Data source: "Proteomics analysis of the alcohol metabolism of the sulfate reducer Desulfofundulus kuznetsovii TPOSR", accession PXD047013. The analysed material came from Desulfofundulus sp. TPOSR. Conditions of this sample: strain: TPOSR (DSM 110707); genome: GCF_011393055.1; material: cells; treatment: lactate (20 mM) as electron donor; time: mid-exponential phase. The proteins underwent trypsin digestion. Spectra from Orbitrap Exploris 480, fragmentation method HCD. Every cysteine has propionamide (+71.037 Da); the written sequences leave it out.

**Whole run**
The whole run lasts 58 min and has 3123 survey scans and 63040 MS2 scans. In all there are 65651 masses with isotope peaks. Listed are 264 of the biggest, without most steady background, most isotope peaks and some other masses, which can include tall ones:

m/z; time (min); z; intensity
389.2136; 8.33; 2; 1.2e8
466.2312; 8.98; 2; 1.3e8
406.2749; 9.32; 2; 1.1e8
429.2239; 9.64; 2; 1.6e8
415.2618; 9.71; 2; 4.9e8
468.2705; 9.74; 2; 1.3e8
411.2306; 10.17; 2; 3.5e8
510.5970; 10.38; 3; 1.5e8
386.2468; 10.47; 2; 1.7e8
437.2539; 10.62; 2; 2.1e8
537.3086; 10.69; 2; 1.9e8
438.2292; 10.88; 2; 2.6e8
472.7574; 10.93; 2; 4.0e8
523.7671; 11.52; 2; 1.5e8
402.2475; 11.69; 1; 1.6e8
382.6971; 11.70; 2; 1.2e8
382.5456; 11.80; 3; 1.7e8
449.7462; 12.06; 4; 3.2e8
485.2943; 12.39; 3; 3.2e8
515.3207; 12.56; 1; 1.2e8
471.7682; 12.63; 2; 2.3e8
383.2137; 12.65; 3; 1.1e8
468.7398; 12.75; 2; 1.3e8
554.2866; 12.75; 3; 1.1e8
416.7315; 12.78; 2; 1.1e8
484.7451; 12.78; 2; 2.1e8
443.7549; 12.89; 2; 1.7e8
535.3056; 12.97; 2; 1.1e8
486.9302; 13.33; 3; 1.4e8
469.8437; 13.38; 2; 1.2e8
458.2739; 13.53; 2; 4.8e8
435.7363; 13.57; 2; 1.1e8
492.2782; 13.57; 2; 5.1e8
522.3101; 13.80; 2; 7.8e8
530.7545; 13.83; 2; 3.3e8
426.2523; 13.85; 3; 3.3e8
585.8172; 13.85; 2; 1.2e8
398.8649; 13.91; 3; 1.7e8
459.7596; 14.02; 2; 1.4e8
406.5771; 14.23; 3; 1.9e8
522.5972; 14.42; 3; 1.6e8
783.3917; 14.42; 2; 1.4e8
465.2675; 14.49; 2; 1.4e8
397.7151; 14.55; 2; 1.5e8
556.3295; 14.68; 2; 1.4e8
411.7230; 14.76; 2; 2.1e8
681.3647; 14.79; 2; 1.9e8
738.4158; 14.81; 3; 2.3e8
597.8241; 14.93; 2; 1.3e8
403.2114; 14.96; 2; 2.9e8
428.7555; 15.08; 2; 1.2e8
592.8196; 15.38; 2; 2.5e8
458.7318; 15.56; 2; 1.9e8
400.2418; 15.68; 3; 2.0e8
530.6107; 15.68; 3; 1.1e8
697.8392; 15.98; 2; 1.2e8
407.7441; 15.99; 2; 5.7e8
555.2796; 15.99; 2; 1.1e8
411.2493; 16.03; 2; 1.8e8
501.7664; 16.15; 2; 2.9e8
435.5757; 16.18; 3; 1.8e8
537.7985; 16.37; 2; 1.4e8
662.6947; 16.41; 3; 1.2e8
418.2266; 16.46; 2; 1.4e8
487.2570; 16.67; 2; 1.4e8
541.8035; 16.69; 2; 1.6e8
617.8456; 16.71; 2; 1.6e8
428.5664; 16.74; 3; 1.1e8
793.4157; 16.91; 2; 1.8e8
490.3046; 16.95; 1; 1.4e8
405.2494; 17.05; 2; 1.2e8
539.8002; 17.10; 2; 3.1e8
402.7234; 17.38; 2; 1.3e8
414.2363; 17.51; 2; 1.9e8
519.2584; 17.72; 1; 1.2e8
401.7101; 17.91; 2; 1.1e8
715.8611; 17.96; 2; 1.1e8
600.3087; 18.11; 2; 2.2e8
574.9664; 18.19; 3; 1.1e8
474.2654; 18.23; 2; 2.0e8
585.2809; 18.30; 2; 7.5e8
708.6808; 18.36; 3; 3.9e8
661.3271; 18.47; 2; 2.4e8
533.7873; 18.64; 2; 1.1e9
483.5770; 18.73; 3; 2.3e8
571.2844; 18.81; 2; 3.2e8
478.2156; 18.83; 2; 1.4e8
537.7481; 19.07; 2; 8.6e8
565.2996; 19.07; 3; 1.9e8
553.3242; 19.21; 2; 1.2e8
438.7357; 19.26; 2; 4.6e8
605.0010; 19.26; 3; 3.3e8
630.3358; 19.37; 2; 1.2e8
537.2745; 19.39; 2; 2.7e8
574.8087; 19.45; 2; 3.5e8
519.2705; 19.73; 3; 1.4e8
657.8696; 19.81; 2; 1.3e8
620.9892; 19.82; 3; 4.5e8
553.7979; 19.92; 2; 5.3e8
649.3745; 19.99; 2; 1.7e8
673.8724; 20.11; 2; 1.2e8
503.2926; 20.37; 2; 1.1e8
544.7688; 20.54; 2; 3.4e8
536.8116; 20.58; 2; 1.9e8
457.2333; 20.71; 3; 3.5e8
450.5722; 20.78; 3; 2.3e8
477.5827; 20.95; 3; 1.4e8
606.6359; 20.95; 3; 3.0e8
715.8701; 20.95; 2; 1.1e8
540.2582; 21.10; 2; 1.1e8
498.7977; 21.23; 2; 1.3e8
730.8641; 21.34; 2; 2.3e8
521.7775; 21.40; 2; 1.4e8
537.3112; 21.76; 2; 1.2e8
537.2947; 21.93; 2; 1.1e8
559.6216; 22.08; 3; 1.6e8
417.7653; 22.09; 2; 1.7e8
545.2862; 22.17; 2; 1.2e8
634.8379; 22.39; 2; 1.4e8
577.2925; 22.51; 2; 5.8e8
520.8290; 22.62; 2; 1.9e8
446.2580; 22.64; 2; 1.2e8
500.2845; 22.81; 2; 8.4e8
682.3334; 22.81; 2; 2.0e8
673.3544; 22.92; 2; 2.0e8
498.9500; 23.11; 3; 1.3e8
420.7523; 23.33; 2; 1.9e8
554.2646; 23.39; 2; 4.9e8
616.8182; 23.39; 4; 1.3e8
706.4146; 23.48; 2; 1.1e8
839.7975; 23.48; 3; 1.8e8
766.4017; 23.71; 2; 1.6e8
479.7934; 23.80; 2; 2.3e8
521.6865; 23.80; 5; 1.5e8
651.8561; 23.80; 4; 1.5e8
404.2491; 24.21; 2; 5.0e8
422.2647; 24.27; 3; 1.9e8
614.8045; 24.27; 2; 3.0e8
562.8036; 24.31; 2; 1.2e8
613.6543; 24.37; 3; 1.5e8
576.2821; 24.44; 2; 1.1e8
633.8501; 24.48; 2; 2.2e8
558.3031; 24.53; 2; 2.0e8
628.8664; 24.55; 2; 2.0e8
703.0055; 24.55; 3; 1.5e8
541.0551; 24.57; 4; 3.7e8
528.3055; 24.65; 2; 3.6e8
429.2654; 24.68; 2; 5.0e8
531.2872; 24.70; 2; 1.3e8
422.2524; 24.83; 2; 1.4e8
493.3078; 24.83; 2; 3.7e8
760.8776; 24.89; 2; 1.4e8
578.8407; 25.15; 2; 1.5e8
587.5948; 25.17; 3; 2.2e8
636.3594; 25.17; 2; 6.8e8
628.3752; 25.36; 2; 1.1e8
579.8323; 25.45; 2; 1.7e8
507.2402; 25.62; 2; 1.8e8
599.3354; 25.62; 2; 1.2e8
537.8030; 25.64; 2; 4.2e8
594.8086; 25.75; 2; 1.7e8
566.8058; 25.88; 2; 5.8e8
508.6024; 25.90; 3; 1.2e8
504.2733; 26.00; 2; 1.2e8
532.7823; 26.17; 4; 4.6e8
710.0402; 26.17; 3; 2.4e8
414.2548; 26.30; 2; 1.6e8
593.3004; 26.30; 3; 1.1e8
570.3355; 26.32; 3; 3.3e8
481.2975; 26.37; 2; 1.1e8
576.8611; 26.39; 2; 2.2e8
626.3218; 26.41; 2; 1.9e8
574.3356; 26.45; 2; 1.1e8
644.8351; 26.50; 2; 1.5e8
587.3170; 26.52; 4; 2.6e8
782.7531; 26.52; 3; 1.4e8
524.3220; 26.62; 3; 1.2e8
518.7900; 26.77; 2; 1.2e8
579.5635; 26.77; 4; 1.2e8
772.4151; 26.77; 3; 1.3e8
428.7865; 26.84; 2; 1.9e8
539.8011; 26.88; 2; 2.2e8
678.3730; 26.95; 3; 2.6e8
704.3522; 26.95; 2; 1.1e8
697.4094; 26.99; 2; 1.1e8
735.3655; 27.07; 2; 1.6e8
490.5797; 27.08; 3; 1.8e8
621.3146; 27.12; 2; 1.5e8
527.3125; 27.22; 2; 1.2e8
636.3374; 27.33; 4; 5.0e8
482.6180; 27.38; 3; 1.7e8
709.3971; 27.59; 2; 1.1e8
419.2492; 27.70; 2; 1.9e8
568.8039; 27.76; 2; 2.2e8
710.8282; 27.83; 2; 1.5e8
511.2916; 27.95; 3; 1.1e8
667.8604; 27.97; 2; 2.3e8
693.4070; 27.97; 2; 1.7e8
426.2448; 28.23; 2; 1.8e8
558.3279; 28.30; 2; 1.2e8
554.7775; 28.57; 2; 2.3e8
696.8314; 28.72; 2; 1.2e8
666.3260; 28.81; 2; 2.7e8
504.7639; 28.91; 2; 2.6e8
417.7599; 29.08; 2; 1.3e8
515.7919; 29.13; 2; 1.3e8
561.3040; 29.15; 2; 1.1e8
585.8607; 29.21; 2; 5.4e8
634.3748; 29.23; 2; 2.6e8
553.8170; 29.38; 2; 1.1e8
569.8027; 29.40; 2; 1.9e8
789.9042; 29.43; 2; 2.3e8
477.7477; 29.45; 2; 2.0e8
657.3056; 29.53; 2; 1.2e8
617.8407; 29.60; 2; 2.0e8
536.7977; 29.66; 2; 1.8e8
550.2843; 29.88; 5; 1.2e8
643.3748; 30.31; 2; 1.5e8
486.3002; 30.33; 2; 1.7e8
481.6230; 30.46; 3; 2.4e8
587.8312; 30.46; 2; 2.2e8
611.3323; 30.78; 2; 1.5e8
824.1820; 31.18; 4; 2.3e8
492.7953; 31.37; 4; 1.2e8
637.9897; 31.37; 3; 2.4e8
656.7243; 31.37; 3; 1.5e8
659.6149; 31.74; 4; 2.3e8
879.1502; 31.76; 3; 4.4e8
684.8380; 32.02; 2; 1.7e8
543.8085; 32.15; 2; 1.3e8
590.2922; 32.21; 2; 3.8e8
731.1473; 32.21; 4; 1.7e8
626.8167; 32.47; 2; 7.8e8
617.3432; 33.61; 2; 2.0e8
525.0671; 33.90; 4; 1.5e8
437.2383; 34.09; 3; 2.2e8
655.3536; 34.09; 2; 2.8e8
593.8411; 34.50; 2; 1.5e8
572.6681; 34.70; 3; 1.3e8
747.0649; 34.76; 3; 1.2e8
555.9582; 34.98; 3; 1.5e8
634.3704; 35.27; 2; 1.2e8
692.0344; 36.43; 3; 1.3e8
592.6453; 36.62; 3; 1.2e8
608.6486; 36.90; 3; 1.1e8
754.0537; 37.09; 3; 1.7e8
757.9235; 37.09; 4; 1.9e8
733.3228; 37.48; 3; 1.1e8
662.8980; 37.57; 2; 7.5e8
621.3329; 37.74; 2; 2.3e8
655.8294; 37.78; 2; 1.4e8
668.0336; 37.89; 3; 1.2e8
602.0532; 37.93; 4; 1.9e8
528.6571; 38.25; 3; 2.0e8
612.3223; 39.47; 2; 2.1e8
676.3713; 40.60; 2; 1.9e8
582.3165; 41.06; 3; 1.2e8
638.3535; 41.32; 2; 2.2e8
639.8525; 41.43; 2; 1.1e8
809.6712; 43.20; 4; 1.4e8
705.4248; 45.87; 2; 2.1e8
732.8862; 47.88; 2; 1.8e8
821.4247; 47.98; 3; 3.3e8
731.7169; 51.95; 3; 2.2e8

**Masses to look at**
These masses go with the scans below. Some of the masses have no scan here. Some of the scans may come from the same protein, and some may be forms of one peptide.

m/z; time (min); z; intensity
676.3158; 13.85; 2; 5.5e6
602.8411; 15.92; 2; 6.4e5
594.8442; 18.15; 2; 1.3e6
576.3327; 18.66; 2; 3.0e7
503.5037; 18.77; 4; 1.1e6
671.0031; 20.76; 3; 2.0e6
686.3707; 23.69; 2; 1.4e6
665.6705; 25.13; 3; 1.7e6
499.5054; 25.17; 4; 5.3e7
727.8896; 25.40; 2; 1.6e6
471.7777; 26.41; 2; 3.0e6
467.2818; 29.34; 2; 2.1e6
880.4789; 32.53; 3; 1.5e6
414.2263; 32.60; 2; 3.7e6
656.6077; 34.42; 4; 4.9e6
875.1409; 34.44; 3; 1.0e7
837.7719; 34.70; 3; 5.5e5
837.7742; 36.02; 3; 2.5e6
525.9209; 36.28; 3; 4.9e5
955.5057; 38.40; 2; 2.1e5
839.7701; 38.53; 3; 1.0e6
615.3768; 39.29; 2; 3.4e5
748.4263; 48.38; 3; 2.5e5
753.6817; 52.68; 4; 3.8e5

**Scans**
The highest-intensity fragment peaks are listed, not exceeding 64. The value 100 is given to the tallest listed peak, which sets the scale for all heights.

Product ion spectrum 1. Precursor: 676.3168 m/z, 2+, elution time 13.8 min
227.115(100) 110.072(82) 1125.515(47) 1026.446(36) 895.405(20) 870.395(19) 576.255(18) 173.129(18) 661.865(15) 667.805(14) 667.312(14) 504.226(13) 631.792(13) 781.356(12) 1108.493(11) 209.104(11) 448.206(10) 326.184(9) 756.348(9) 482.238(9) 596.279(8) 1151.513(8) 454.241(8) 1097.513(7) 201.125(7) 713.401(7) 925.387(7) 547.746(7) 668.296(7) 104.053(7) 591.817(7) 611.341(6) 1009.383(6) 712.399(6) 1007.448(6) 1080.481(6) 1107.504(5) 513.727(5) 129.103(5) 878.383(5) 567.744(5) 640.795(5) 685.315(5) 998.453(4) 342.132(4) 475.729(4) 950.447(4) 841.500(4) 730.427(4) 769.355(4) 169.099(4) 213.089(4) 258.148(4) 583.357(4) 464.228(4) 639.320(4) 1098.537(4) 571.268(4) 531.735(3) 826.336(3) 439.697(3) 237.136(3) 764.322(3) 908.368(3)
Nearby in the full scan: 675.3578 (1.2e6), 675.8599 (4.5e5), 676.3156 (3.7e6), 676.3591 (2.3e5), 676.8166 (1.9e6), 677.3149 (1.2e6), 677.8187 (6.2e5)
Sequences that fit:
#1 SLGSHNANNMVHA - 99%
Source protein: Small ribosomal subunit protein uS5 (rpsE, A0A1M6G9G6, Desulfofundulus thermosubterraneus)
Fragment assignments: 227.115: y2; 110.072: imm H; 1125.515: b11; 1026.446: b10; 895.405: b9; 870.395: y8; 576.255: y11++; 173.129: a2; 667.805: p-NH3++; 667.312: b7; 504.226: y9++; 631.792: b12++; 781.356: b8; 1108.493: b11-NH3; 209.104: y2-H2O; 448.206: b9++; 326.184: y3; 756.348: y7; 482.238: b5; 596.279: b6; 1151.513: y11; 454.241: a5; 1097.513: a11; 201.125: b2; 547.746: y10++; 104.053: imm M; 1007.448: y9; 1107.504: b11-H2O; 513.727: b10++; 878.383: b9-NH3; 567.744: y11-NH3++; 685.315: y6; 998.453: a10; 258.148: b3; 464.228: b5-H2O; 639.320: a7; 571.268: y5; 439.697: b9-NH3++; 237.136: int(VH)

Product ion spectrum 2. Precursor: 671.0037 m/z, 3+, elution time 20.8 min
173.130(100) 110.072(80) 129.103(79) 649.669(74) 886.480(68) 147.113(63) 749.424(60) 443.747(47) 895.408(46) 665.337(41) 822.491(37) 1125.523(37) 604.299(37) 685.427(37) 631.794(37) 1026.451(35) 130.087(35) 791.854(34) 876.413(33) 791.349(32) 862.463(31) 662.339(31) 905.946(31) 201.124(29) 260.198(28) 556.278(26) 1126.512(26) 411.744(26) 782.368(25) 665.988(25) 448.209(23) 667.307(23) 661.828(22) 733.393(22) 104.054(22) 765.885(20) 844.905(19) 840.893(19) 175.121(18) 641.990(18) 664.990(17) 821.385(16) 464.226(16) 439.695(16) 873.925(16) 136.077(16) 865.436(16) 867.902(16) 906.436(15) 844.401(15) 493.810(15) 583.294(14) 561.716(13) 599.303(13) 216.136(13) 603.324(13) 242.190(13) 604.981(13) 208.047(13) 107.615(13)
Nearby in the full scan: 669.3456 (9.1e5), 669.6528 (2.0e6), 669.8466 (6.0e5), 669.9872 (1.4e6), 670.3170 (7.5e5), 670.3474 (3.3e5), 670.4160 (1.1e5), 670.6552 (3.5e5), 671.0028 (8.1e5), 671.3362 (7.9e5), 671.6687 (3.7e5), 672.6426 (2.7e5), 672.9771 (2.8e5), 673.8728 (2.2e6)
Against scan 1, this peptide measures about 659.37 Da heavier. Shared peaks include scan 1's b2, b7, b9, b9++, b10, b11 and b12++. Shifted by that mass, divided by the ion's charge: that scan's y2 to 886.480 (y8 here), y11++ to 905.946 (y17++ here).
Sequences that fit:
#1 SLGSHNANNMVHATM[Oxidation]VALK - 99%
Source protein: Small ribosomal subunit protein uS5 (rpsE, A0A1M6G9G6, Desulfofundulus thermosubterraneus)
Fragment assignments: 173.130: a2; 110.072: imm H; 129.103: y1-H2O; 649.669: p-CH4SO+++; 886.480: y8; 147.113: y1; 749.424: y7; 443.747: y8++; 895.408: b9; 665.337: p-NH3+++; 822.491: y8-CH4SO; 1125.523: b11; 604.299: y17+++; 685.427: y7-CH4SO; 631.794: b12++; 1026.451: b10; 130.087: y1-NH3; 791.854: b15++ isotope; 876.413: b17++; 791.349: b15++; 905.946: y17++; 201.124: b2; 260.198: y2; 448.209: b9++; 667.307: b7; 104.054: imm M; 840.893: b16++; 641.990: y18+++; 664.990: p-H2O+++; 464.226: b5-H2O; 439.695: b9-NH3++; 867.902: b17-NH3++; 242.190: y2-H2O

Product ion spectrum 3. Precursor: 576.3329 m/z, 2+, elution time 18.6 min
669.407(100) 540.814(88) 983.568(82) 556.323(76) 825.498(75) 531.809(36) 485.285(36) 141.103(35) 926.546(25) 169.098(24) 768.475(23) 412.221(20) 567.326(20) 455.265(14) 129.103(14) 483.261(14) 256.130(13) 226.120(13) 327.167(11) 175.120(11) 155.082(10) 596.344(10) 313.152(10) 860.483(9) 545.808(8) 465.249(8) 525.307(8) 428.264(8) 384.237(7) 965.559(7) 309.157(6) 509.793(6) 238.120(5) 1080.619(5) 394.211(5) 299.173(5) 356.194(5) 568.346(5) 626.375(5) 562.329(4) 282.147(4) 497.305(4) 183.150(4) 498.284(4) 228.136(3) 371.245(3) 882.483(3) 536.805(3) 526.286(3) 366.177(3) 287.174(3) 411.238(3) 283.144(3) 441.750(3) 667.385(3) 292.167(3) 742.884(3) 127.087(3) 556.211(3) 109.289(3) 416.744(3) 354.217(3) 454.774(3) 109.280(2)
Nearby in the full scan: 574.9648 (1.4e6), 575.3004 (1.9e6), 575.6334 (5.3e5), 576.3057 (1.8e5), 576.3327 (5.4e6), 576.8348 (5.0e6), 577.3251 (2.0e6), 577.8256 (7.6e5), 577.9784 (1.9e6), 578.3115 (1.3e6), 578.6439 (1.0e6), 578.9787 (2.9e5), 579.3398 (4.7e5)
Sequences that fit:
#1 APGTGVIAGGPVR - 99%
Source protein: Small ribosomal subunit protein uS5 (rpsE, A0A1M6G9G6, Desulfofundulus thermosubterraneus)
Fragment assignments: 669.407: y7; 540.814: y12++; 983.568: y11; 556.323: y6; 825.498: y9; 531.809: y12-H2O++; 485.285: y5; 141.103: a2; 926.546: y10; 169.098: b2; 768.475: y8; 412.221: int(PGTGV); 567.326: p-H2O++; 455.265: y10-NH3++; 483.261: b6; 256.130: int(PGT); 226.120: b3; 327.167: b4; 175.120: y1; 155.082: int(PG); 596.344: b7; 313.152: int(PGTG); 465.249: b6-H2O; 525.307: int(PGTGVI); 428.264: y4; 965.559: y11-H2O; 309.157: b4-H2O; 238.120: int(PGT-H2O); 1080.619: y12; 299.173: a4; 568.346: a7; 371.245: y3; 366.177: b5-H2O; 411.238: y4-NH3; 283.144: int(AGGP); 667.385: b8; 127.087: int(PG-CO); 354.217: y3-NH3; 454.774: y10-H2O++

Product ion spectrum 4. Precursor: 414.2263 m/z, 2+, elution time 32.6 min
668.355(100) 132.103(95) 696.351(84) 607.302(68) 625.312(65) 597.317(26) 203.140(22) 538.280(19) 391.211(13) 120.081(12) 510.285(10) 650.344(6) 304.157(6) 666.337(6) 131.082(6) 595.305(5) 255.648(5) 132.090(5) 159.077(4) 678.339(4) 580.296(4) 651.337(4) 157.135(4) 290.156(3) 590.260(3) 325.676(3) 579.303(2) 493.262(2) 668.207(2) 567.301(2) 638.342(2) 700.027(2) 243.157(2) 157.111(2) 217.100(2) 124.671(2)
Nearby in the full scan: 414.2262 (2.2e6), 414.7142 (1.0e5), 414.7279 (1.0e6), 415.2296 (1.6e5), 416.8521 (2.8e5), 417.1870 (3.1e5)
Sequences that fit:
#1 RFSFSAL - 95%
Source protein: Small ribosomal subunit protein uS5 (rpsE, A0A1M6G9G6, Desulfofundulus thermosubterraneus)
Fragment assignments: 668.355: a6; 132.103: y1; 696.351: b6; 607.302: b5-H2O; 625.312: b5; 597.317: a5; 203.140: y2; 538.280: b4; 391.211: b3; 120.081: imm F; 510.285: a4; 304.157: b5-H2O++; 131.082: int(SA-CO); 159.077: int(SA); 678.339: b6-H2O

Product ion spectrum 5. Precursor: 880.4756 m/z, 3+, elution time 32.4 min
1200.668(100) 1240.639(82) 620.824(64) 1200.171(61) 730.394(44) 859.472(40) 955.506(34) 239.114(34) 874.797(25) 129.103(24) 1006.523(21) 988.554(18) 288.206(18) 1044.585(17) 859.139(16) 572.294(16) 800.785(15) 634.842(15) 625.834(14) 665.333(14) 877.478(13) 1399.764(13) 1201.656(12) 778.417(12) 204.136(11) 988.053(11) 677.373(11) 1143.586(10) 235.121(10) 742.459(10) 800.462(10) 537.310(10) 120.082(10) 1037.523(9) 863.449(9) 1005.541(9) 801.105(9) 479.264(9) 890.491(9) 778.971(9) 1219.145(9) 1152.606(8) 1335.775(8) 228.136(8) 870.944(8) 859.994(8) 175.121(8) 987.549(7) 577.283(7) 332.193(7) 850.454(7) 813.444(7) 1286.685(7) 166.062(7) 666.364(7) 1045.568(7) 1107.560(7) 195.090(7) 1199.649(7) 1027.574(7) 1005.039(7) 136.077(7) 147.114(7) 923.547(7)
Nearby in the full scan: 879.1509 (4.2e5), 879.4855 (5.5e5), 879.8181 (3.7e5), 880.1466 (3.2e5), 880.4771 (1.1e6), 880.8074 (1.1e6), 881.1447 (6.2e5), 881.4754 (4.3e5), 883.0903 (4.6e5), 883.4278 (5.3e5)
Sequences that fit:
#1 KNM[Oxidation]IQVPLSGTTIPHEVIGEFGAGK - 99%
Source protein: Small ribosomal subunit protein uS5 (rpsE, A0A1M6G9G6, Desulfofundulus thermosubterraneus)
Fragment assignments: 1240.639: y12; 620.824: y12++; 730.394: b6; 859.472: y9-H2O; 955.506: y19++; 874.797: p-NH3+++; 129.103: y1-H2O; 1006.523: y10; 988.554: b18++ isotope; 859.139: p-CH4SO+++; 572.294: y11++; 634.842: b12-H2O++; 665.333: y7; 877.478: y9; 1399.764: b13; 778.417: y8; 204.136: y2; 988.053: b18++; 677.373: y13++; 1143.586: y11; 235.121: int(PH); 120.082: imm F; 1005.541: y20++ isotope; 479.264: y5; 1335.775: b13-CH4SO; 228.136: int(QV); 332.193: y4; 850.454: y17++; 1286.685: b12; 1027.574: b9; 1005.039: y20++; 147.114: y1

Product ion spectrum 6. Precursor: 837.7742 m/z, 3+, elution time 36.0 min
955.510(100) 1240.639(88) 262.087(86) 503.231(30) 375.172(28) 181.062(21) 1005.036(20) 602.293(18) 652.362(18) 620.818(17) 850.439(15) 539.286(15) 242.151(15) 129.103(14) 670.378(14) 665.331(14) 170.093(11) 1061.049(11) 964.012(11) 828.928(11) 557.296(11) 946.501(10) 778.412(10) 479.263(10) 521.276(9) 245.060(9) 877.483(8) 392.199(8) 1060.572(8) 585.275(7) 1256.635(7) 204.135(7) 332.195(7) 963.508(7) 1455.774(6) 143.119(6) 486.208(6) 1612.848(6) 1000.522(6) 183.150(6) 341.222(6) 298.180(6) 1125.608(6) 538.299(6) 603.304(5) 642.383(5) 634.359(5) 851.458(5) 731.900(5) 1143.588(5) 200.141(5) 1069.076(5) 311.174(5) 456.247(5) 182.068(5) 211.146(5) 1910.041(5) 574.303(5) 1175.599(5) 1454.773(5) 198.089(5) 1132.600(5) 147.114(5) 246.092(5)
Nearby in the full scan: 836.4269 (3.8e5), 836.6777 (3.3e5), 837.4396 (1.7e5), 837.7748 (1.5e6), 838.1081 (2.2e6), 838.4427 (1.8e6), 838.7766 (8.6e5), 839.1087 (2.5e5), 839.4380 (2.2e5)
Against scan 5, this peptide measures about 128.10 Da lighter. The peaks in common include that scan's y8, y9, y11, y12, y12++, y17++, y19++ and y20++.
Sequences that fit:
#1 NM[Oxidation]IQVPLSGTTIPHEVIGEFGAGK - 99%
Source protein: Small ribosomal subunit protein uS5 (rpsE, A0A1M6G9G6, Desulfofundulus thermosubterraneus)
Fragment assignments: 955.510: y19++; 1240.639: y12; 262.087: b2; 503.231: b4; 375.172: b3; 1005.036: y20++; 620.818: y12++; 850.439: y17++; 242.151: int(IQ); 129.103: y1-H2O; 665.331: y7; 557.296: int(PLSGTT); 946.501: y19-H2O++; 778.412: y8; 479.263: y5; 245.060: b2-NH3; 877.483: y9; 585.275: b5-NH3; 204.135: y2; 332.195: y4; 1455.774: y14 isotope; 486.208: b4-NH3; 1612.848: y16; 183.150: int(PL-CO); 341.222: int(IQV); 298.180: int(PLS); 1125.608: y22++; 538.299: b5-CH4SO; 1143.588: y11; 1069.076: y21++; 311.174: b3-CH4SO; 456.247: int(PLSGT); 211.146: int(PL); 1454.773: y14; 198.089: b2-CH4SO; 147.114: y1

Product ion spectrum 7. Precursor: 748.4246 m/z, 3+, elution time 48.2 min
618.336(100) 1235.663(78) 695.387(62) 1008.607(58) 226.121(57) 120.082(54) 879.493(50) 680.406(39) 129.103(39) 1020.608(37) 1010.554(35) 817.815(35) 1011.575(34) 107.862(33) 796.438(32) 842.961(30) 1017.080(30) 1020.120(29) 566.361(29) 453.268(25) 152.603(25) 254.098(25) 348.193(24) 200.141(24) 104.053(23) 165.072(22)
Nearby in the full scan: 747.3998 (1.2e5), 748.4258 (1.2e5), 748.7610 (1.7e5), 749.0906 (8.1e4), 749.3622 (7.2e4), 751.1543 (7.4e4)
Sequences that fit:
#1 IPLELLTEVPQMALTSGFRK - 90%
Source protein: Heterodisulfide reductase subunit C (SAMN02745219_03086, A0A1M6L8S7, Desulfofundulus thermosubterraneus)
Fragment assignments: 618.336: y11++; 1235.663: y11; 695.387: y6; 1008.607: b9; 226.121: int(PQ); 120.082: imm F; 879.493: y8; 129.103: y1-H2O; 1010.554: y9; 1017.080: y18++; 566.361: b5; 453.268: b4; 348.193: y6++; 104.053: imm M

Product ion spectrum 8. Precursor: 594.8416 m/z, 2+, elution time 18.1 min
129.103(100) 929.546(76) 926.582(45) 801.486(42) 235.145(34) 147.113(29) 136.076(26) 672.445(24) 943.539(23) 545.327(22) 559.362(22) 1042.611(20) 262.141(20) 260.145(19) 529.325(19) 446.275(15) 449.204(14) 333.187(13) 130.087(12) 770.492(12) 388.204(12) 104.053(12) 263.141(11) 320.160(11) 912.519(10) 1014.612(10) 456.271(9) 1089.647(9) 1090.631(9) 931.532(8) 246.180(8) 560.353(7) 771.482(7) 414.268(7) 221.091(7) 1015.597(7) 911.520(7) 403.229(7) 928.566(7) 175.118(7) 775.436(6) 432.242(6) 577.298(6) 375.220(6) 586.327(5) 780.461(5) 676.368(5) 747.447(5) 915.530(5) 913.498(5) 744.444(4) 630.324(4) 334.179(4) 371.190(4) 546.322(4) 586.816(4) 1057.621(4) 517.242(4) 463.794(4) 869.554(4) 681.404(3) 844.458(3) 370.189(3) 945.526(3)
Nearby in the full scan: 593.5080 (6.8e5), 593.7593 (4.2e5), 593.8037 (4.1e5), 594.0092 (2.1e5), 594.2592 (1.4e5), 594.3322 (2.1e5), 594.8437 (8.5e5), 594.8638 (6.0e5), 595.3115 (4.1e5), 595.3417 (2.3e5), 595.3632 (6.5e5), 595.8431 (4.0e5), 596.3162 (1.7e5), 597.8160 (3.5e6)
Sequences that fit:
#1 MKQEIIIGTR - 90%
Source protein: Porphobilinogen deaminase (hemC, A0A1M6L738, Desulfofundulus thermosubterraneus)
Fragment assignments: 929.546: y8; 801.486: y7; 672.445: y6; 559.362: y5; 260.145: b2; 529.325: y9++; 446.275: y4; 333.187: y3; 388.204: b3; 104.053: imm M; 912.519: y8-NH3; 456.271: y8-H2O++; 175.118: y1; 586.327: p-NH3++; 630.324: b5; 517.242: b4; 370.189: b3-H2O
Another precursor seems to contribute: VYGVTRVPAVK [z=2] - 147.113: y1; 246.180: y2; 263.141: b2; 320.160: b3; 770.492: y7; 926.582: y9; 943.539: b9; 1042.611: b10; 1089.647: y10

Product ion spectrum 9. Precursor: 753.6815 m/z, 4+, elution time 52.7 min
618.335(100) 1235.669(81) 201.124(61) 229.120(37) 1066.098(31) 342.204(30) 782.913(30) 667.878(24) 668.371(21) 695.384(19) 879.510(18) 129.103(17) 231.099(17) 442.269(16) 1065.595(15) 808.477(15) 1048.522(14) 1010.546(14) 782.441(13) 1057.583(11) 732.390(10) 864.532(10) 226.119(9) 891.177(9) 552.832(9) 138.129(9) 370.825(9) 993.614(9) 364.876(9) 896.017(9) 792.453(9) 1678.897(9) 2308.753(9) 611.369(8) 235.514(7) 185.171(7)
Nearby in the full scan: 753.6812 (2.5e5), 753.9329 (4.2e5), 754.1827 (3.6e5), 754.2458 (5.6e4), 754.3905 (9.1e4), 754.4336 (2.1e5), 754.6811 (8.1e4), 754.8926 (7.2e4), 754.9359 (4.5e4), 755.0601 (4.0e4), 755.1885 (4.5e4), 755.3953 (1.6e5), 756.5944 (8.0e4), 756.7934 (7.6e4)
Compared with scan 7, this peptide measures about 768.44 Da heavier. Shared peaks include that scan's y6, y8, y9, y11 and y11++.
Sequences that fit:
#1 EVLVAEKIPLELLTEVPQMALTSGFRK - 90%
Source protein: Heterodisulfide reductase subunit C (SAMN02745219_03086, A0A1M6L8S7, Desulfofundulus thermosubterraneus)
Fragment assignments: 618.335: y11++; 1235.669: y11; 201.124: a2; 229.120: b2; 1066.098: y19++ isotope; 342.204: b3; 782.913: y14++; 667.878: y12++; 695.384: y6; 879.510: y8; 129.103: y1-H2O; 231.099: int(TE); 442.269: int(AEKI); 1065.595: y19++; 808.477: y7; 1010.546: y9; 732.390: y13++; 864.532: b8-H2O; 226.119: int(PQ); 896.017: y16++; 611.369: b11++

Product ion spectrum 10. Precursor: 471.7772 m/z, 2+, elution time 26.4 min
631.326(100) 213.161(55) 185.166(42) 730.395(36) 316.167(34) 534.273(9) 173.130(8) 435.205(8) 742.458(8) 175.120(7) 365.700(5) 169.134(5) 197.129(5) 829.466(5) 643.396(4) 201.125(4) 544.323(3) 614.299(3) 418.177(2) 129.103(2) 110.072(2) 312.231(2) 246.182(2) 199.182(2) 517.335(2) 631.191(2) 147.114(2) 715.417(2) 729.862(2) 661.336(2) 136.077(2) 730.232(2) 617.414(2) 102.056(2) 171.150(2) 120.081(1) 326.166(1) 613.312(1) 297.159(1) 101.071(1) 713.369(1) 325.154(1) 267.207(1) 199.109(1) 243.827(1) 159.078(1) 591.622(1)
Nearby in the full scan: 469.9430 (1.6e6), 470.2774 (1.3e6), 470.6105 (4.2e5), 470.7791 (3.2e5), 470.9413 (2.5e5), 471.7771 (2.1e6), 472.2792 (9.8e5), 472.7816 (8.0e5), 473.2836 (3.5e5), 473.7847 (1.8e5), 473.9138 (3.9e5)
Sequences that fit:
#1 LVVPVMER - 99%
Source protein: NADH dehydrogenase (SAMN02745219_00192, A0A1M6ALH5, Desulfofundulus thermosubterraneus)
Fragment assignments: 631.326: y5; 213.161: b2; 185.166: a2; 730.395: y6; 316.167: y5++; 534.273: y4; 435.205: y3; 175.120: y1; 365.700: y6++; 169.134: int(VP-CO); 197.129: int(VP); 829.466: y7; 614.299: y5-NH3; 418.177: y3-NH3; 312.231: b3; 102.056: imm E; 613.312: y5-H2O; 713.369: y6-NH3

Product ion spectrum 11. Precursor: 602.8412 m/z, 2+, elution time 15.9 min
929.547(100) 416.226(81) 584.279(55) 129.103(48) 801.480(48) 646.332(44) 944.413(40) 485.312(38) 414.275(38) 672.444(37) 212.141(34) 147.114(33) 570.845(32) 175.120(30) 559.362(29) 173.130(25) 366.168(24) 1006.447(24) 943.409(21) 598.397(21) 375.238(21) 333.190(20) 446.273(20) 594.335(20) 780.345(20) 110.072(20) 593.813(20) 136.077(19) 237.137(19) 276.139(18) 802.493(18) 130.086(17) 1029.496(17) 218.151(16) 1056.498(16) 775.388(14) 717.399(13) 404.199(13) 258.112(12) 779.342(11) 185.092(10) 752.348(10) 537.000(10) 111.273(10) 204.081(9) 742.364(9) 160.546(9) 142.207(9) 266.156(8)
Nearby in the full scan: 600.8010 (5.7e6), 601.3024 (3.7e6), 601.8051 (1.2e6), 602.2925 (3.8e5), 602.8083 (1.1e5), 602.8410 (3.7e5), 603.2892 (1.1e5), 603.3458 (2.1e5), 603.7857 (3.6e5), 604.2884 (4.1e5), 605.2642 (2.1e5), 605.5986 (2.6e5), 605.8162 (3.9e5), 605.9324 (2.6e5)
Compared with scan 8, the neutral mass is about 16.00 Da heavier. The peaks in common include scan 8's y1, y3, y4, y5, y6, y7 and y8. Moved by the same mass: that scan's b2 to 276.139, b3 to 404.199, b5 to 646.332.
Sequences that fit:
#1 M[Oxidation]KQEIIIGTR - 99%
Source protein: Porphobilinogen deaminase (hemC, A0A1M6L738, Desulfofundulus thermosubterraneus)
Fragment assignments: 929.547: y8; 801.480: y7; 646.332: b5; 672.444: y6; 212.141: b2-CH4SO; 570.845: p-CH4SO++; 175.120: y1; 559.362: y5; 333.190: y3; 446.273: y4; 594.335: p-NH3++; 276.139: b2; 404.199: b3

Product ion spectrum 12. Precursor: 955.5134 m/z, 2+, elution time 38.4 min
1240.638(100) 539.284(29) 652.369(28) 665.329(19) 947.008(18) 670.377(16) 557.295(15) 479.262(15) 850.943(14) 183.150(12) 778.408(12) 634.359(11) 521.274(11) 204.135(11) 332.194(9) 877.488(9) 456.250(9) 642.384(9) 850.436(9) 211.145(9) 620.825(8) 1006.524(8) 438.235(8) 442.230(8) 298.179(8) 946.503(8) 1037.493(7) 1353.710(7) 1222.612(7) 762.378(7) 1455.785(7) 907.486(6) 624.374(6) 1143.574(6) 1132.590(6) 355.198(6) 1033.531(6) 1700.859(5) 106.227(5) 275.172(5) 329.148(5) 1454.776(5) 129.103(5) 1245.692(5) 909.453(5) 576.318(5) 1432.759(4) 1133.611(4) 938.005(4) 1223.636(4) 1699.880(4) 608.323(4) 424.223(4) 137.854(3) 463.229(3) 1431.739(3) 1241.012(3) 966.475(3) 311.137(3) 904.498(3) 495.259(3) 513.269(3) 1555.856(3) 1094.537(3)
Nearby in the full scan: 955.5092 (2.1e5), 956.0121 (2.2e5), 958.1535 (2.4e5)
Relative to scan 6, the neutral mass is about 601.29 Da lighter. Recurring here: that scan's y7, y8, y9, y11, y12, y12++, y14 and y17++.
Sequences that fit:
#1 PLSGTTIPHEVIGEFGAGK - 99%
Source protein: Small ribosomal subunit protein uS5 (rpsE, A0A1M6G9G6, Desulfofundulus thermosubterraneus)
Fragment assignments: 1240.638: y12; 539.284: b6-H2O; 652.369: b7-H2O; 665.329: y7; 947.008: p-NH3++; 670.377: b7; 557.295: b6; 479.262: y5; 850.943: y17++ isotope; 183.150: a2; 778.408: y8; 204.135: y2; 332.194: y4; 877.488: y9; 456.250: b5; 642.384: a7; 850.436: y17++; 211.145: b2; 620.825: y12++; 1006.524: y10; 438.235: b5-H2O; 298.179: b3; 946.503: p-H2O++; 1353.710: y13; 1222.612: y12-H2O; 1455.785: y14 isotope; 1143.574: y11; 1132.590: b11; 355.198: b4; 1033.531: b10; 275.172: y3; 1454.776: y14; 129.103: y1-H2O; 1245.692: b12; 576.318: int(PHEVI); 1699.880: y17; 463.229: int(PHEV); 1431.739: b14; 904.498: b9; 495.259: y10-NH3++

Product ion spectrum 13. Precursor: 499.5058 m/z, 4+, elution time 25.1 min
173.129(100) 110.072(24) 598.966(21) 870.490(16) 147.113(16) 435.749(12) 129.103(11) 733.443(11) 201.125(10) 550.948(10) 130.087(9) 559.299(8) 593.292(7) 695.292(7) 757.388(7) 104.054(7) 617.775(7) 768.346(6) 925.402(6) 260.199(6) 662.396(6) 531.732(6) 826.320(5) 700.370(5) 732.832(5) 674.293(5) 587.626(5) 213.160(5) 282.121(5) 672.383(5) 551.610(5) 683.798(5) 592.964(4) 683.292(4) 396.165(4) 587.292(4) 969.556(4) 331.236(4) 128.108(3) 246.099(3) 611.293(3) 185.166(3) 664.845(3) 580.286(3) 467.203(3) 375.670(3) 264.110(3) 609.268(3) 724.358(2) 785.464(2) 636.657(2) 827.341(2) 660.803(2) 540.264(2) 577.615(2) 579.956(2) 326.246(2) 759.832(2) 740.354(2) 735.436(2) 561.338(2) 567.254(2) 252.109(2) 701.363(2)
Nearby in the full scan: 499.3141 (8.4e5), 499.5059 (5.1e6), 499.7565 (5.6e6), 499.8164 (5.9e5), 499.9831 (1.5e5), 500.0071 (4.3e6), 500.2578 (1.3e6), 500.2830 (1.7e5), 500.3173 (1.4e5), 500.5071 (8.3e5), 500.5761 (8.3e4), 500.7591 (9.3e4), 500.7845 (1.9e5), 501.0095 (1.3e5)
Relative to scan 2, the neutral mass is about 16.00 Da lighter. Shared peaks include that scan's b2, y1 and y2. Moved by the same mass, divided by the ion's charge: scan 2's y8 to 870.490, y8++ to 435.749, y17+++ to 598.966, y18+++ to 636.657.
Sequences that fit:
#1 SLGSHNANNMVHATMVALK - 99%
Source protein: Small ribosomal subunit protein uS5 (rpsE, A0A1M6G9G6, Desulfofundulus thermosubterraneus)
Fragment assignments: 173.129: a2; 110.072: imm H; 598.966: y17+++; 870.490: y8; 147.113: y1; 435.749: y8++; 129.103: y1-H2O; 201.125: b2; 550.948: y15+++; 130.087: y1-NH3; 757.388: y14++; 104.054: imm M; 260.199: y2; 662.396: y6; 700.370: y13++; 282.121: int(GSH); 396.165: int(GSHN); 969.556: y9; 331.236: y3; 664.845: y12++; 580.286: y16+++ isotope; 264.110: int(GSH-H2O); 636.657: y18+++; 579.956: y16+++; 561.338: y5; 252.109: int(HN)

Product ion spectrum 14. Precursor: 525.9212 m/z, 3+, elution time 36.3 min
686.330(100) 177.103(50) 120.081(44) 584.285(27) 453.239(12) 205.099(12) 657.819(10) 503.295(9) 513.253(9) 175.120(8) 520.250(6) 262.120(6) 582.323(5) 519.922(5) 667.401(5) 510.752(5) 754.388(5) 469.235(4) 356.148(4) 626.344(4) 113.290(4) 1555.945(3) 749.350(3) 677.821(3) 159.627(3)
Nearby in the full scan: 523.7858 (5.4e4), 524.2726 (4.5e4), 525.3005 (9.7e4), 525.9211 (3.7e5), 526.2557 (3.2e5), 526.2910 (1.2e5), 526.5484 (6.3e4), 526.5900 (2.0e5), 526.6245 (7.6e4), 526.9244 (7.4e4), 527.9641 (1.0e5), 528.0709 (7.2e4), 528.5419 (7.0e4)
Sequences that fit:
#1 GFGFFDRMDQSLR - 99%
Source protein: NADH dehydrogenase (SAMN02745219_00192, A0A1M6ALH5, Desulfofundulus thermosubterraneus)
Fragment assignments: 686.330: y11++; 177.103: a2; 120.081: imm F; 584.285: y9++; 453.239: y7++; 205.099: b2; 657.819: y10++; 503.295: y4; 175.120: y1; 520.250: p-NH3+++; 262.120: b3; 519.922: p-H2O+++; 510.752: y8++; 749.350: y6; 677.821: y11-NH3++

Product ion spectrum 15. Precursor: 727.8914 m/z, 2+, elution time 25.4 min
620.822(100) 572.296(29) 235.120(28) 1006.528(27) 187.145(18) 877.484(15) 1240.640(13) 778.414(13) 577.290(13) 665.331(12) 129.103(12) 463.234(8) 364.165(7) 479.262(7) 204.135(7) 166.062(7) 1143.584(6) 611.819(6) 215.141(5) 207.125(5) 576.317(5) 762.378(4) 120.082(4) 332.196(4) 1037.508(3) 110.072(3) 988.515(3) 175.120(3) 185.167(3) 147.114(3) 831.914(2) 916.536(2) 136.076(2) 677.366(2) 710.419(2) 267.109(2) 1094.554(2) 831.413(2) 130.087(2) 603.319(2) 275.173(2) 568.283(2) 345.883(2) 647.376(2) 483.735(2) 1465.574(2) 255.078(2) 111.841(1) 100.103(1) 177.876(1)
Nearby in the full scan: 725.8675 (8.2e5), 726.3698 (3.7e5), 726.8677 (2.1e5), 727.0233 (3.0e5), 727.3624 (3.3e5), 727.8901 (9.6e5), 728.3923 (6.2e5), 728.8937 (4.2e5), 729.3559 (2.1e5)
Against scan 12, the neutral mass is about 455.24 Da lighter. Recurring here: scan 12's y5, y7, y8, y9, y10, y11, y12 and y12++.
Sequences that fit:
#1 TIPHEVIGEFGAGK - 99%
Source protein: Small ribosomal subunit protein uS5 (rpsE, A0A1M6G9G6, Desulfofundulus thermosubterraneus)
Fragment assignments: 620.822: y12++; 572.296: y11++; 235.120: int(PH); 1006.528: y10; 187.145: a2; 877.484: y9; 1240.640: y12; 778.414: y8; 665.331: y7; 129.103: y1-H2O; 463.234: int(PHEV); 364.165: int(PHE); 479.262: y5; 204.135: y2; 1143.584: y11; 611.819: y12-H2O++; 215.141: b2; 207.125: int(PH-CO); 576.317: int(PHEVI); 120.082: imm F; 332.196: y4; 110.072: imm H; 988.515: y10-H2O; 147.114: y1; 677.366: b6; 267.109: int(HE); 130.087: y1-NH3; 275.173: y3

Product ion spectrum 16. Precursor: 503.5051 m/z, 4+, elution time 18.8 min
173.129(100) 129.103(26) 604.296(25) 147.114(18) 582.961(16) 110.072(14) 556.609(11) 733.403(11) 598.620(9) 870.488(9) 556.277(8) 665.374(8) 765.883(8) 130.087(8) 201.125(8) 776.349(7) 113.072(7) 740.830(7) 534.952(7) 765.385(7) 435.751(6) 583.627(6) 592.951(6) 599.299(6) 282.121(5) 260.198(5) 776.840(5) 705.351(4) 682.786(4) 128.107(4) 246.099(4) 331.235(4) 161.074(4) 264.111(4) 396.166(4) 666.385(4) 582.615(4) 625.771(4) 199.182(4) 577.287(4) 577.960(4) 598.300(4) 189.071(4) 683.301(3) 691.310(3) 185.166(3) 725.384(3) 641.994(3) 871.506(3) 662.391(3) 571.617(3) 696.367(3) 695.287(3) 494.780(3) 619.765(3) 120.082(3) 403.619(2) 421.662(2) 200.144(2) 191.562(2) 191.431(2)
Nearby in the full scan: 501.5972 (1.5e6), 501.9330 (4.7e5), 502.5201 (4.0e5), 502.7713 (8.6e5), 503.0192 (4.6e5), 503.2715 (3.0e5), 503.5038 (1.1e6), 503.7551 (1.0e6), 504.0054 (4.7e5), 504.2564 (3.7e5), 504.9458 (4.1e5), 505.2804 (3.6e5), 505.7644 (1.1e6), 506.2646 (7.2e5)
Same neutral mass as scan 2, in a different charge state, but 2 min earlier. A modification may sit on another residue here, which would move the fragments between the two sites. Shared peaks include that scan's b2, y1, y2, y17+++ and y18+++.
Sequences that fit:
#1 SLGSHNANNM[Oxidation]VHATMVALK - 99%
Source protein: Small ribosomal subunit protein uS5 (rpsE, A0A1M6G9G6, Desulfofundulus thermosubterraneus)
Fragment assignments: 173.129: a2; 129.103: y1-H2O; 604.296: y17+++; 147.114: y1; 110.072: imm H; 556.609: y15+++ isotope; 870.488: y8; 556.277: y15+++; 765.883: y14++ isotope; 130.087: y1-NH3; 201.125: b2; 765.385: y14++; 435.751: y8++; 282.121: int(GSH); 260.198: y2; 331.235: y3; 264.111: int(GSH-H2O); 396.166: int(GSHN); 641.994: y18+++; 662.391: y6

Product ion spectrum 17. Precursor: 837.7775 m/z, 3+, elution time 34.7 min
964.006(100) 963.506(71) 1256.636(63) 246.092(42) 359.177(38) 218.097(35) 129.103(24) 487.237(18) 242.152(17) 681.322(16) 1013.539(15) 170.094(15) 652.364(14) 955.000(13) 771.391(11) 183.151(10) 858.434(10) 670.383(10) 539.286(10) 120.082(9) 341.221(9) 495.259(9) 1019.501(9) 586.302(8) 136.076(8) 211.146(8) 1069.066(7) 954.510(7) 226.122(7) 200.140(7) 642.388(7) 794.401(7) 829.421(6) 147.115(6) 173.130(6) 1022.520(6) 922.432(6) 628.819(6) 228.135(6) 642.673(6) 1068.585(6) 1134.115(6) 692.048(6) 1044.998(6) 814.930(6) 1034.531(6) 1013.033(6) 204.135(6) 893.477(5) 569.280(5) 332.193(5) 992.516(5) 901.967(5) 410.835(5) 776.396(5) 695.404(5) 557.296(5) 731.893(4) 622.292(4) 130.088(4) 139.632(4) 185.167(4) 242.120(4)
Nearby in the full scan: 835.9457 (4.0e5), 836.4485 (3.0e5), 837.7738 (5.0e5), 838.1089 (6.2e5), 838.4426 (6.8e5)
Sequences that fit: unknown

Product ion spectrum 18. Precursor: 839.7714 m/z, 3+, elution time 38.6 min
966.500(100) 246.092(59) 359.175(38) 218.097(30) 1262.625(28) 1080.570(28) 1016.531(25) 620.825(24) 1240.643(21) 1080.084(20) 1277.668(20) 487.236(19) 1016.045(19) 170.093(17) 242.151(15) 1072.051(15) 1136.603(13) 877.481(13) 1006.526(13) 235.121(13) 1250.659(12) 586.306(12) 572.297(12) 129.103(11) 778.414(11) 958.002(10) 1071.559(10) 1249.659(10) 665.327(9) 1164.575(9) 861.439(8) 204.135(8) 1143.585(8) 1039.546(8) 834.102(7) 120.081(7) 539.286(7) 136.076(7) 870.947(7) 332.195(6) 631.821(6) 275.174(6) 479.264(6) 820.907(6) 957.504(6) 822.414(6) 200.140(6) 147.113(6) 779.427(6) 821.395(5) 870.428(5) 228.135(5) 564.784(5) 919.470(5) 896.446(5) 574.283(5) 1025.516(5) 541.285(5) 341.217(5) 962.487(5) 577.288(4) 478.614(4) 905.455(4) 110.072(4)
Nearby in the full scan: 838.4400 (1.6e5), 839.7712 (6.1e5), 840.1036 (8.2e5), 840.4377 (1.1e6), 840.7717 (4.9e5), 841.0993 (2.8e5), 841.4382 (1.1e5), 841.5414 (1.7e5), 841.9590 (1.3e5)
Sequences that fit: no reliable match

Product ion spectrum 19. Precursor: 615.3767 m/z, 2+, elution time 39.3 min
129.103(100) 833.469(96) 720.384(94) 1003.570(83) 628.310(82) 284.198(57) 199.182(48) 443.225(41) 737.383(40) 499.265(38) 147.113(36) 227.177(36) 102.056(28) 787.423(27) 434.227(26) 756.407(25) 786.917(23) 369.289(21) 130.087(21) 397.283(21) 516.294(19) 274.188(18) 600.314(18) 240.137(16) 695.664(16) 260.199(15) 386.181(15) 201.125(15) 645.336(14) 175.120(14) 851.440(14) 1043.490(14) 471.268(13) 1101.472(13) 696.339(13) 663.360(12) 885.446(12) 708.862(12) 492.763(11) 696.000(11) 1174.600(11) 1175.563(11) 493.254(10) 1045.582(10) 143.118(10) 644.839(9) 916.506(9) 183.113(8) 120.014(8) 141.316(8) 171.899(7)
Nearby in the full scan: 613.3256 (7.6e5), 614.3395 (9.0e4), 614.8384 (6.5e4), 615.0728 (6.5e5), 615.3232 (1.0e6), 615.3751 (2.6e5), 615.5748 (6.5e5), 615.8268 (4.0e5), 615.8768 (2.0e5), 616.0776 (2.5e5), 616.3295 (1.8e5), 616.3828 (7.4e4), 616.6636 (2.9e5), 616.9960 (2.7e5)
Sequences that fit:
#1 ILGIIGFGQVGR - 99%
Source protein: D-3-phosphoglycerate dehydrogenase (SAMN02745219_01654, A0A1M6G6Z9, Desulfofundulus thermosubterraneus)
Fragment assignments: 833.469: y8; 720.384: y7; 1003.570: y10; 284.198: b3; 199.182: a2; 499.265: y5-NH3; 227.177: b2; 369.289: a4; 397.283: b4; 516.294: y5; 175.120: y1; 663.360: y6
Another precursor seems to contribute: RDNLEKEVGELEEEERELLK [z=4] - 147.113: y1; 260.199: y2; 386.181: b3; 628.310: b5; 756.407: b6; 885.446: b7; 1174.600: y9

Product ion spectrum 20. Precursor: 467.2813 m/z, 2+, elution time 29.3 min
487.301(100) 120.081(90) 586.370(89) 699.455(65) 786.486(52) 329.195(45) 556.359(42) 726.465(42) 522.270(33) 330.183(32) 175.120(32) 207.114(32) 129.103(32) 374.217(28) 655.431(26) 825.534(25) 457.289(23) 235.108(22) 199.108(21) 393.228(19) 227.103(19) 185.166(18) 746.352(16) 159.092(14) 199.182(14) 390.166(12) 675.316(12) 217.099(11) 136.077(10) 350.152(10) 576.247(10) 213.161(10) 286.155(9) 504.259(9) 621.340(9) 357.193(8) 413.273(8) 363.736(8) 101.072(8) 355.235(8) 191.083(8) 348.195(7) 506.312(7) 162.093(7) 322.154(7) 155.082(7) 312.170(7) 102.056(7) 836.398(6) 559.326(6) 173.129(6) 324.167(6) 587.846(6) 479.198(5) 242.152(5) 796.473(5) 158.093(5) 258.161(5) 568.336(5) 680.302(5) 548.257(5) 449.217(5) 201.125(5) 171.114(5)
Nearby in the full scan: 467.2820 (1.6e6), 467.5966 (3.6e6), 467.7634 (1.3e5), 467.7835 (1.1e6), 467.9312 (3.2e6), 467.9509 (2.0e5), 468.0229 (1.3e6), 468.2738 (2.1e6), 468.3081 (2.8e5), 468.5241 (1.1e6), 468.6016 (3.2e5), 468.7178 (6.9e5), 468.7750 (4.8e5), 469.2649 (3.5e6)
Sequences that fit:
#1 FSLVLAQR - 99%
Source protein: Stage 0 sporulation protein A homolog (SAMN02745219_01426, A0A1M6FB06, Desulfofundulus thermosubterraneus)
Fragment assignments: 487.301: y4; 120.081: imm F; 586.370: y5; 699.455: y6; 786.486: y7; 330.183: b3-H2O; 175.120: y1; 207.114: a2; 374.217: y3; 235.108: b2; 185.166: int(LV-CO); 217.099: b2-H2O; 213.161: int(LV); 286.155: y2-NH3; 357.193: y3-NH3; 101.072: imm Q; 348.195: b3; 173.129: int(SL-CO); 158.093: y1-NH3; 201.125: int(SL)

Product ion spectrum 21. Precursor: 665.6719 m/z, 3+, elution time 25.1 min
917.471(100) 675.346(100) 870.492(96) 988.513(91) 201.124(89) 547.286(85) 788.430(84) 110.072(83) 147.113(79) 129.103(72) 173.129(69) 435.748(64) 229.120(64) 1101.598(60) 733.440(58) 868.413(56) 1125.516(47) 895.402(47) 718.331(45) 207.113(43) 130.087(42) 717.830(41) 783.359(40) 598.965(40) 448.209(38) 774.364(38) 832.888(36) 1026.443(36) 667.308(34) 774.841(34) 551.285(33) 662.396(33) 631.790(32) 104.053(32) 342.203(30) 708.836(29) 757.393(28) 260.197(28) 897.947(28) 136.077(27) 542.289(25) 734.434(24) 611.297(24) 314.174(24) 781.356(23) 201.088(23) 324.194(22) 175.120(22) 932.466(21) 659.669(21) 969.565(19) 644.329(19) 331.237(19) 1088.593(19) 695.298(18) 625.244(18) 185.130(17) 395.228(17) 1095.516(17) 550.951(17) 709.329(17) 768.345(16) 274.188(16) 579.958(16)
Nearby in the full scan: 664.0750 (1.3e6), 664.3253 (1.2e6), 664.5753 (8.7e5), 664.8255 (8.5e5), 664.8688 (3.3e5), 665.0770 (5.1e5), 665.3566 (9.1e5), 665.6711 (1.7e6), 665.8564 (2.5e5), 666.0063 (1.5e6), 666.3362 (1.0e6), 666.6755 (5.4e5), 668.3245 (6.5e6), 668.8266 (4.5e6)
Same neutral mass as scan 13, in a different charge state and at about the same time. The peaks in common include scan 13's y3, y6, y8, y8++, y9, y14++, y16+++ and y17+++.
Sequences that fit:
#1 SLGSHNANNMVHATMVALK - 99%
Source protein: Small ribosomal subunit protein uS5 (rpsE, A0A1M6G9G6, Desulfofundulus thermosubterraneus)
Fragment assignments: 870.492: y8; 201.124: b2; 110.072: imm H; 147.113: y1; 129.103: y1-H2O; 173.129: a2; 435.748: y8++; 733.440: y7; 868.413: b17++; 1125.516: b11; 895.402: b9; 718.331: b14++ isotope; 130.087: y1-NH3; 717.830: b14++; 783.359: b15++; 598.965: y17+++; 448.209: b9++; 832.888: b16++; 1026.443: b10; 667.308: b7; 774.841: b15-NH3++; 662.396: y6; 631.790: b12++; 104.053: imm M; 708.836: b14-H2O++; 757.393: y14++; 260.197: y2; 897.947: y17++; 542.289: y10-NH3++; 781.356: b8; 659.669: p-H2O+++; 969.565: y9; 331.237: y3; 185.130: int(AL); 709.329: b14-NH3++; 579.958: y16+++
Another precursor seems to contribute: EVLAEIQGSEVR [z=2] - 175.120: y1; 229.120: b2; 274.188: y2; 342.203: b3; 547.286: y5; 675.346: y6; 788.430: y7; 917.471: y8; 988.513: y9; 1101.598: y10

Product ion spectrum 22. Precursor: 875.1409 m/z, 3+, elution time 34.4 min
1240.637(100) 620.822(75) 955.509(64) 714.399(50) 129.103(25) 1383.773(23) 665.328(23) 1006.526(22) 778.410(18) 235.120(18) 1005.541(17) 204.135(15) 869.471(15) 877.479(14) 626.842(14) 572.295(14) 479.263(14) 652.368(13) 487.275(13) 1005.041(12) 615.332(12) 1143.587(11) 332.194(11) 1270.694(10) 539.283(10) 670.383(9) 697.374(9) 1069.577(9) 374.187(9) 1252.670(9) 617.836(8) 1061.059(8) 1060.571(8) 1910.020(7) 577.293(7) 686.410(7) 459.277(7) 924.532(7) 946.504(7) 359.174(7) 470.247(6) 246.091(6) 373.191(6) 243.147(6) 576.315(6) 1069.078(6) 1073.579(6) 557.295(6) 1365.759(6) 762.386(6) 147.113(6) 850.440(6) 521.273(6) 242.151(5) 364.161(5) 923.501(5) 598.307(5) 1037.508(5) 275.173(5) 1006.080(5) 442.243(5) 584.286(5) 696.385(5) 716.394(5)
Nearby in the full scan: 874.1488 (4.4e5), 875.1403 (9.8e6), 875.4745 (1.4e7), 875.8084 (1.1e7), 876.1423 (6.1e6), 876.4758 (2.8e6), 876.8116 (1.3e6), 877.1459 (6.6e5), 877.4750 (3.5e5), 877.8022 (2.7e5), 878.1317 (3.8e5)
Compared with scan 5, this peptide measures about 16.00 Da lighter. The peaks in common include scan 5's y10, y11, y11++, y12, y12++, y17++, y19++ and y20++. Shifted by that mass: scan 5's b6 to 714.399, b12 to 1270.694, b13 to 1383.773.
Sequences that fit:
#1 KNMIQVPLSGTTIPHEVIGEFGAGK - 99%
Source protein: Small ribosomal subunit protein uS5 (rpsE, A0A1M6G9G6, Desulfofundulus thermosubterraneus)
Fragment assignments: 1240.637: y12; 620.822: y12++; 955.509: y19++; 714.399: b6; 129.103: y1-H2O; 1383.773: b13; 665.328: y7; 1006.526: y10; 778.410: y8; 235.120: int(PH); 1005.541: y20++ isotope; 204.135: y2; 869.471: p-NH3+++; 877.479: y9; 626.842: b12-H2O++; 572.295: y11++; 479.263: y5; 487.275: b4; 1005.041: y20++; 615.332: b5; 1143.587: y11; 332.194: y4; 1270.694: b12; 697.374: b6-NH3; 1069.577: y21++ isotope; 374.187: b3; 1252.670: b12-H2O; 1910.020: y19; 459.277: a4; 924.532: b8; 946.504: y19-H2O++; 359.174: int(NMI); 470.247: b4-NH3; 246.091: int(NM); 373.191: int(MIQ); 243.147: b2; 576.315: b11-H2O++; 1069.078: y21++; 557.295: int(PLSGTT); 1365.759: b13-H2O; 147.113: y1; 850.440: y17++; 242.151: int(IQ); 364.161: int(PHE); 923.501: b17++; 598.307: b5-NH3; 275.173: y3; 696.385: b6-H2O

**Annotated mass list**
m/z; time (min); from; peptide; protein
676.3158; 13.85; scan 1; SLGSHNANNMVHA; rpsE
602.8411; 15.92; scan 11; M[Oxidation]KQEIIIGTR; hemC
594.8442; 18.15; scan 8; MKQEIIIGTR; hemC
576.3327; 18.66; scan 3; APGTGVIAGGPVR; rpsE
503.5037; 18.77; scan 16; SLGSHNANNM[Oxidation]VHATMVALK; rpsE
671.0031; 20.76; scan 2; SLGSHNANNMVHATM[Oxidation]VALK; rpsE
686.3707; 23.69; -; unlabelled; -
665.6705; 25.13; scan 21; SLGSHNANNMVHATMVALK; rpsE
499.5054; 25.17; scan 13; SLGSHNANNMVHATMVALK; rpsE
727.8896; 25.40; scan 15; TIPHEVIGEFGAGK; rpsE
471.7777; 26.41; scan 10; LVVPVMER; NADH dehydrogenase (A0A1M6ALH5)
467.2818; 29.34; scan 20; FSLVLAQR; Stage 0 sporulation protein A homolog (A0A1M6FB06)
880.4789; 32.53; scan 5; KNM[Oxidation]IQVPLSGTTIPHEVIGEFGAGK; rpsE
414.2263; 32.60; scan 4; RFSFSAL; rpsE
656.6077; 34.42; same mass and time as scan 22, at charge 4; KNMIQVPLSGTTIPHEVIGEFGAGK; rpsE
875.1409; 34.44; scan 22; KNMIQVPLSGTTIPHEVIGEFGAGK; rpsE
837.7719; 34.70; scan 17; unlabelled; -
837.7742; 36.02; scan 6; NM[Oxidation]IQVPLSGTTIPHEVIGEFGAGK; rpsE
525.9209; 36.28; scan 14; GFGFFDRMDQSLR; NADH dehydrogenase (A0A1M6ALH5)
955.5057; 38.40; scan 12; PLSGTTIPHEVIGEFGAGK; rpsE
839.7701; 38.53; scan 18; unlabelled; -
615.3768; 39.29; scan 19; ILGIIGFGQVGR; D-3-phosphoglycerate dehydrogenase (A0A1M6G6Z9)
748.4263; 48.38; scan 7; IPLELLTEVPQMALTSGFRK; Heterodisulfide reductase subunit C (A0A1M6L8S7)
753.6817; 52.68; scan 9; EVLVAEKIPLELLTEVPQMALTSGFRK; Heterodisulfide reductase subunit C (A0A1M6L8S7)

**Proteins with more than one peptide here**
- Scans 1, 2, 3, 4, 5, 6, 12, 13, 15, 16, 21 and 22: 8 peptides of Small ribosomal subunit protein uS5 (rpsE, A0A1M6G9G6, Desulfofundulus thermosubterraneus). These scans cover residues 30-36, 69-93, 100-112 and 127-145 of its 166 residues.
- Scans 7 and 9: 2 peptides of Heterodisulfide reductase subunit C (SAMN02745219_03086, A0A1M6L8S7, Desulfofundulus thermosubterraneus). These scans cover residues 104-130 of its 133 residues.
- Scans 10 and 14: 2 peptides of NADH dehydrogenase (SAMN02745219_00192, A0A1M6ALH5, Desulfofundulus thermosubterraneus). These scans cover residues 151-163 and 242-249 of its 294 residues.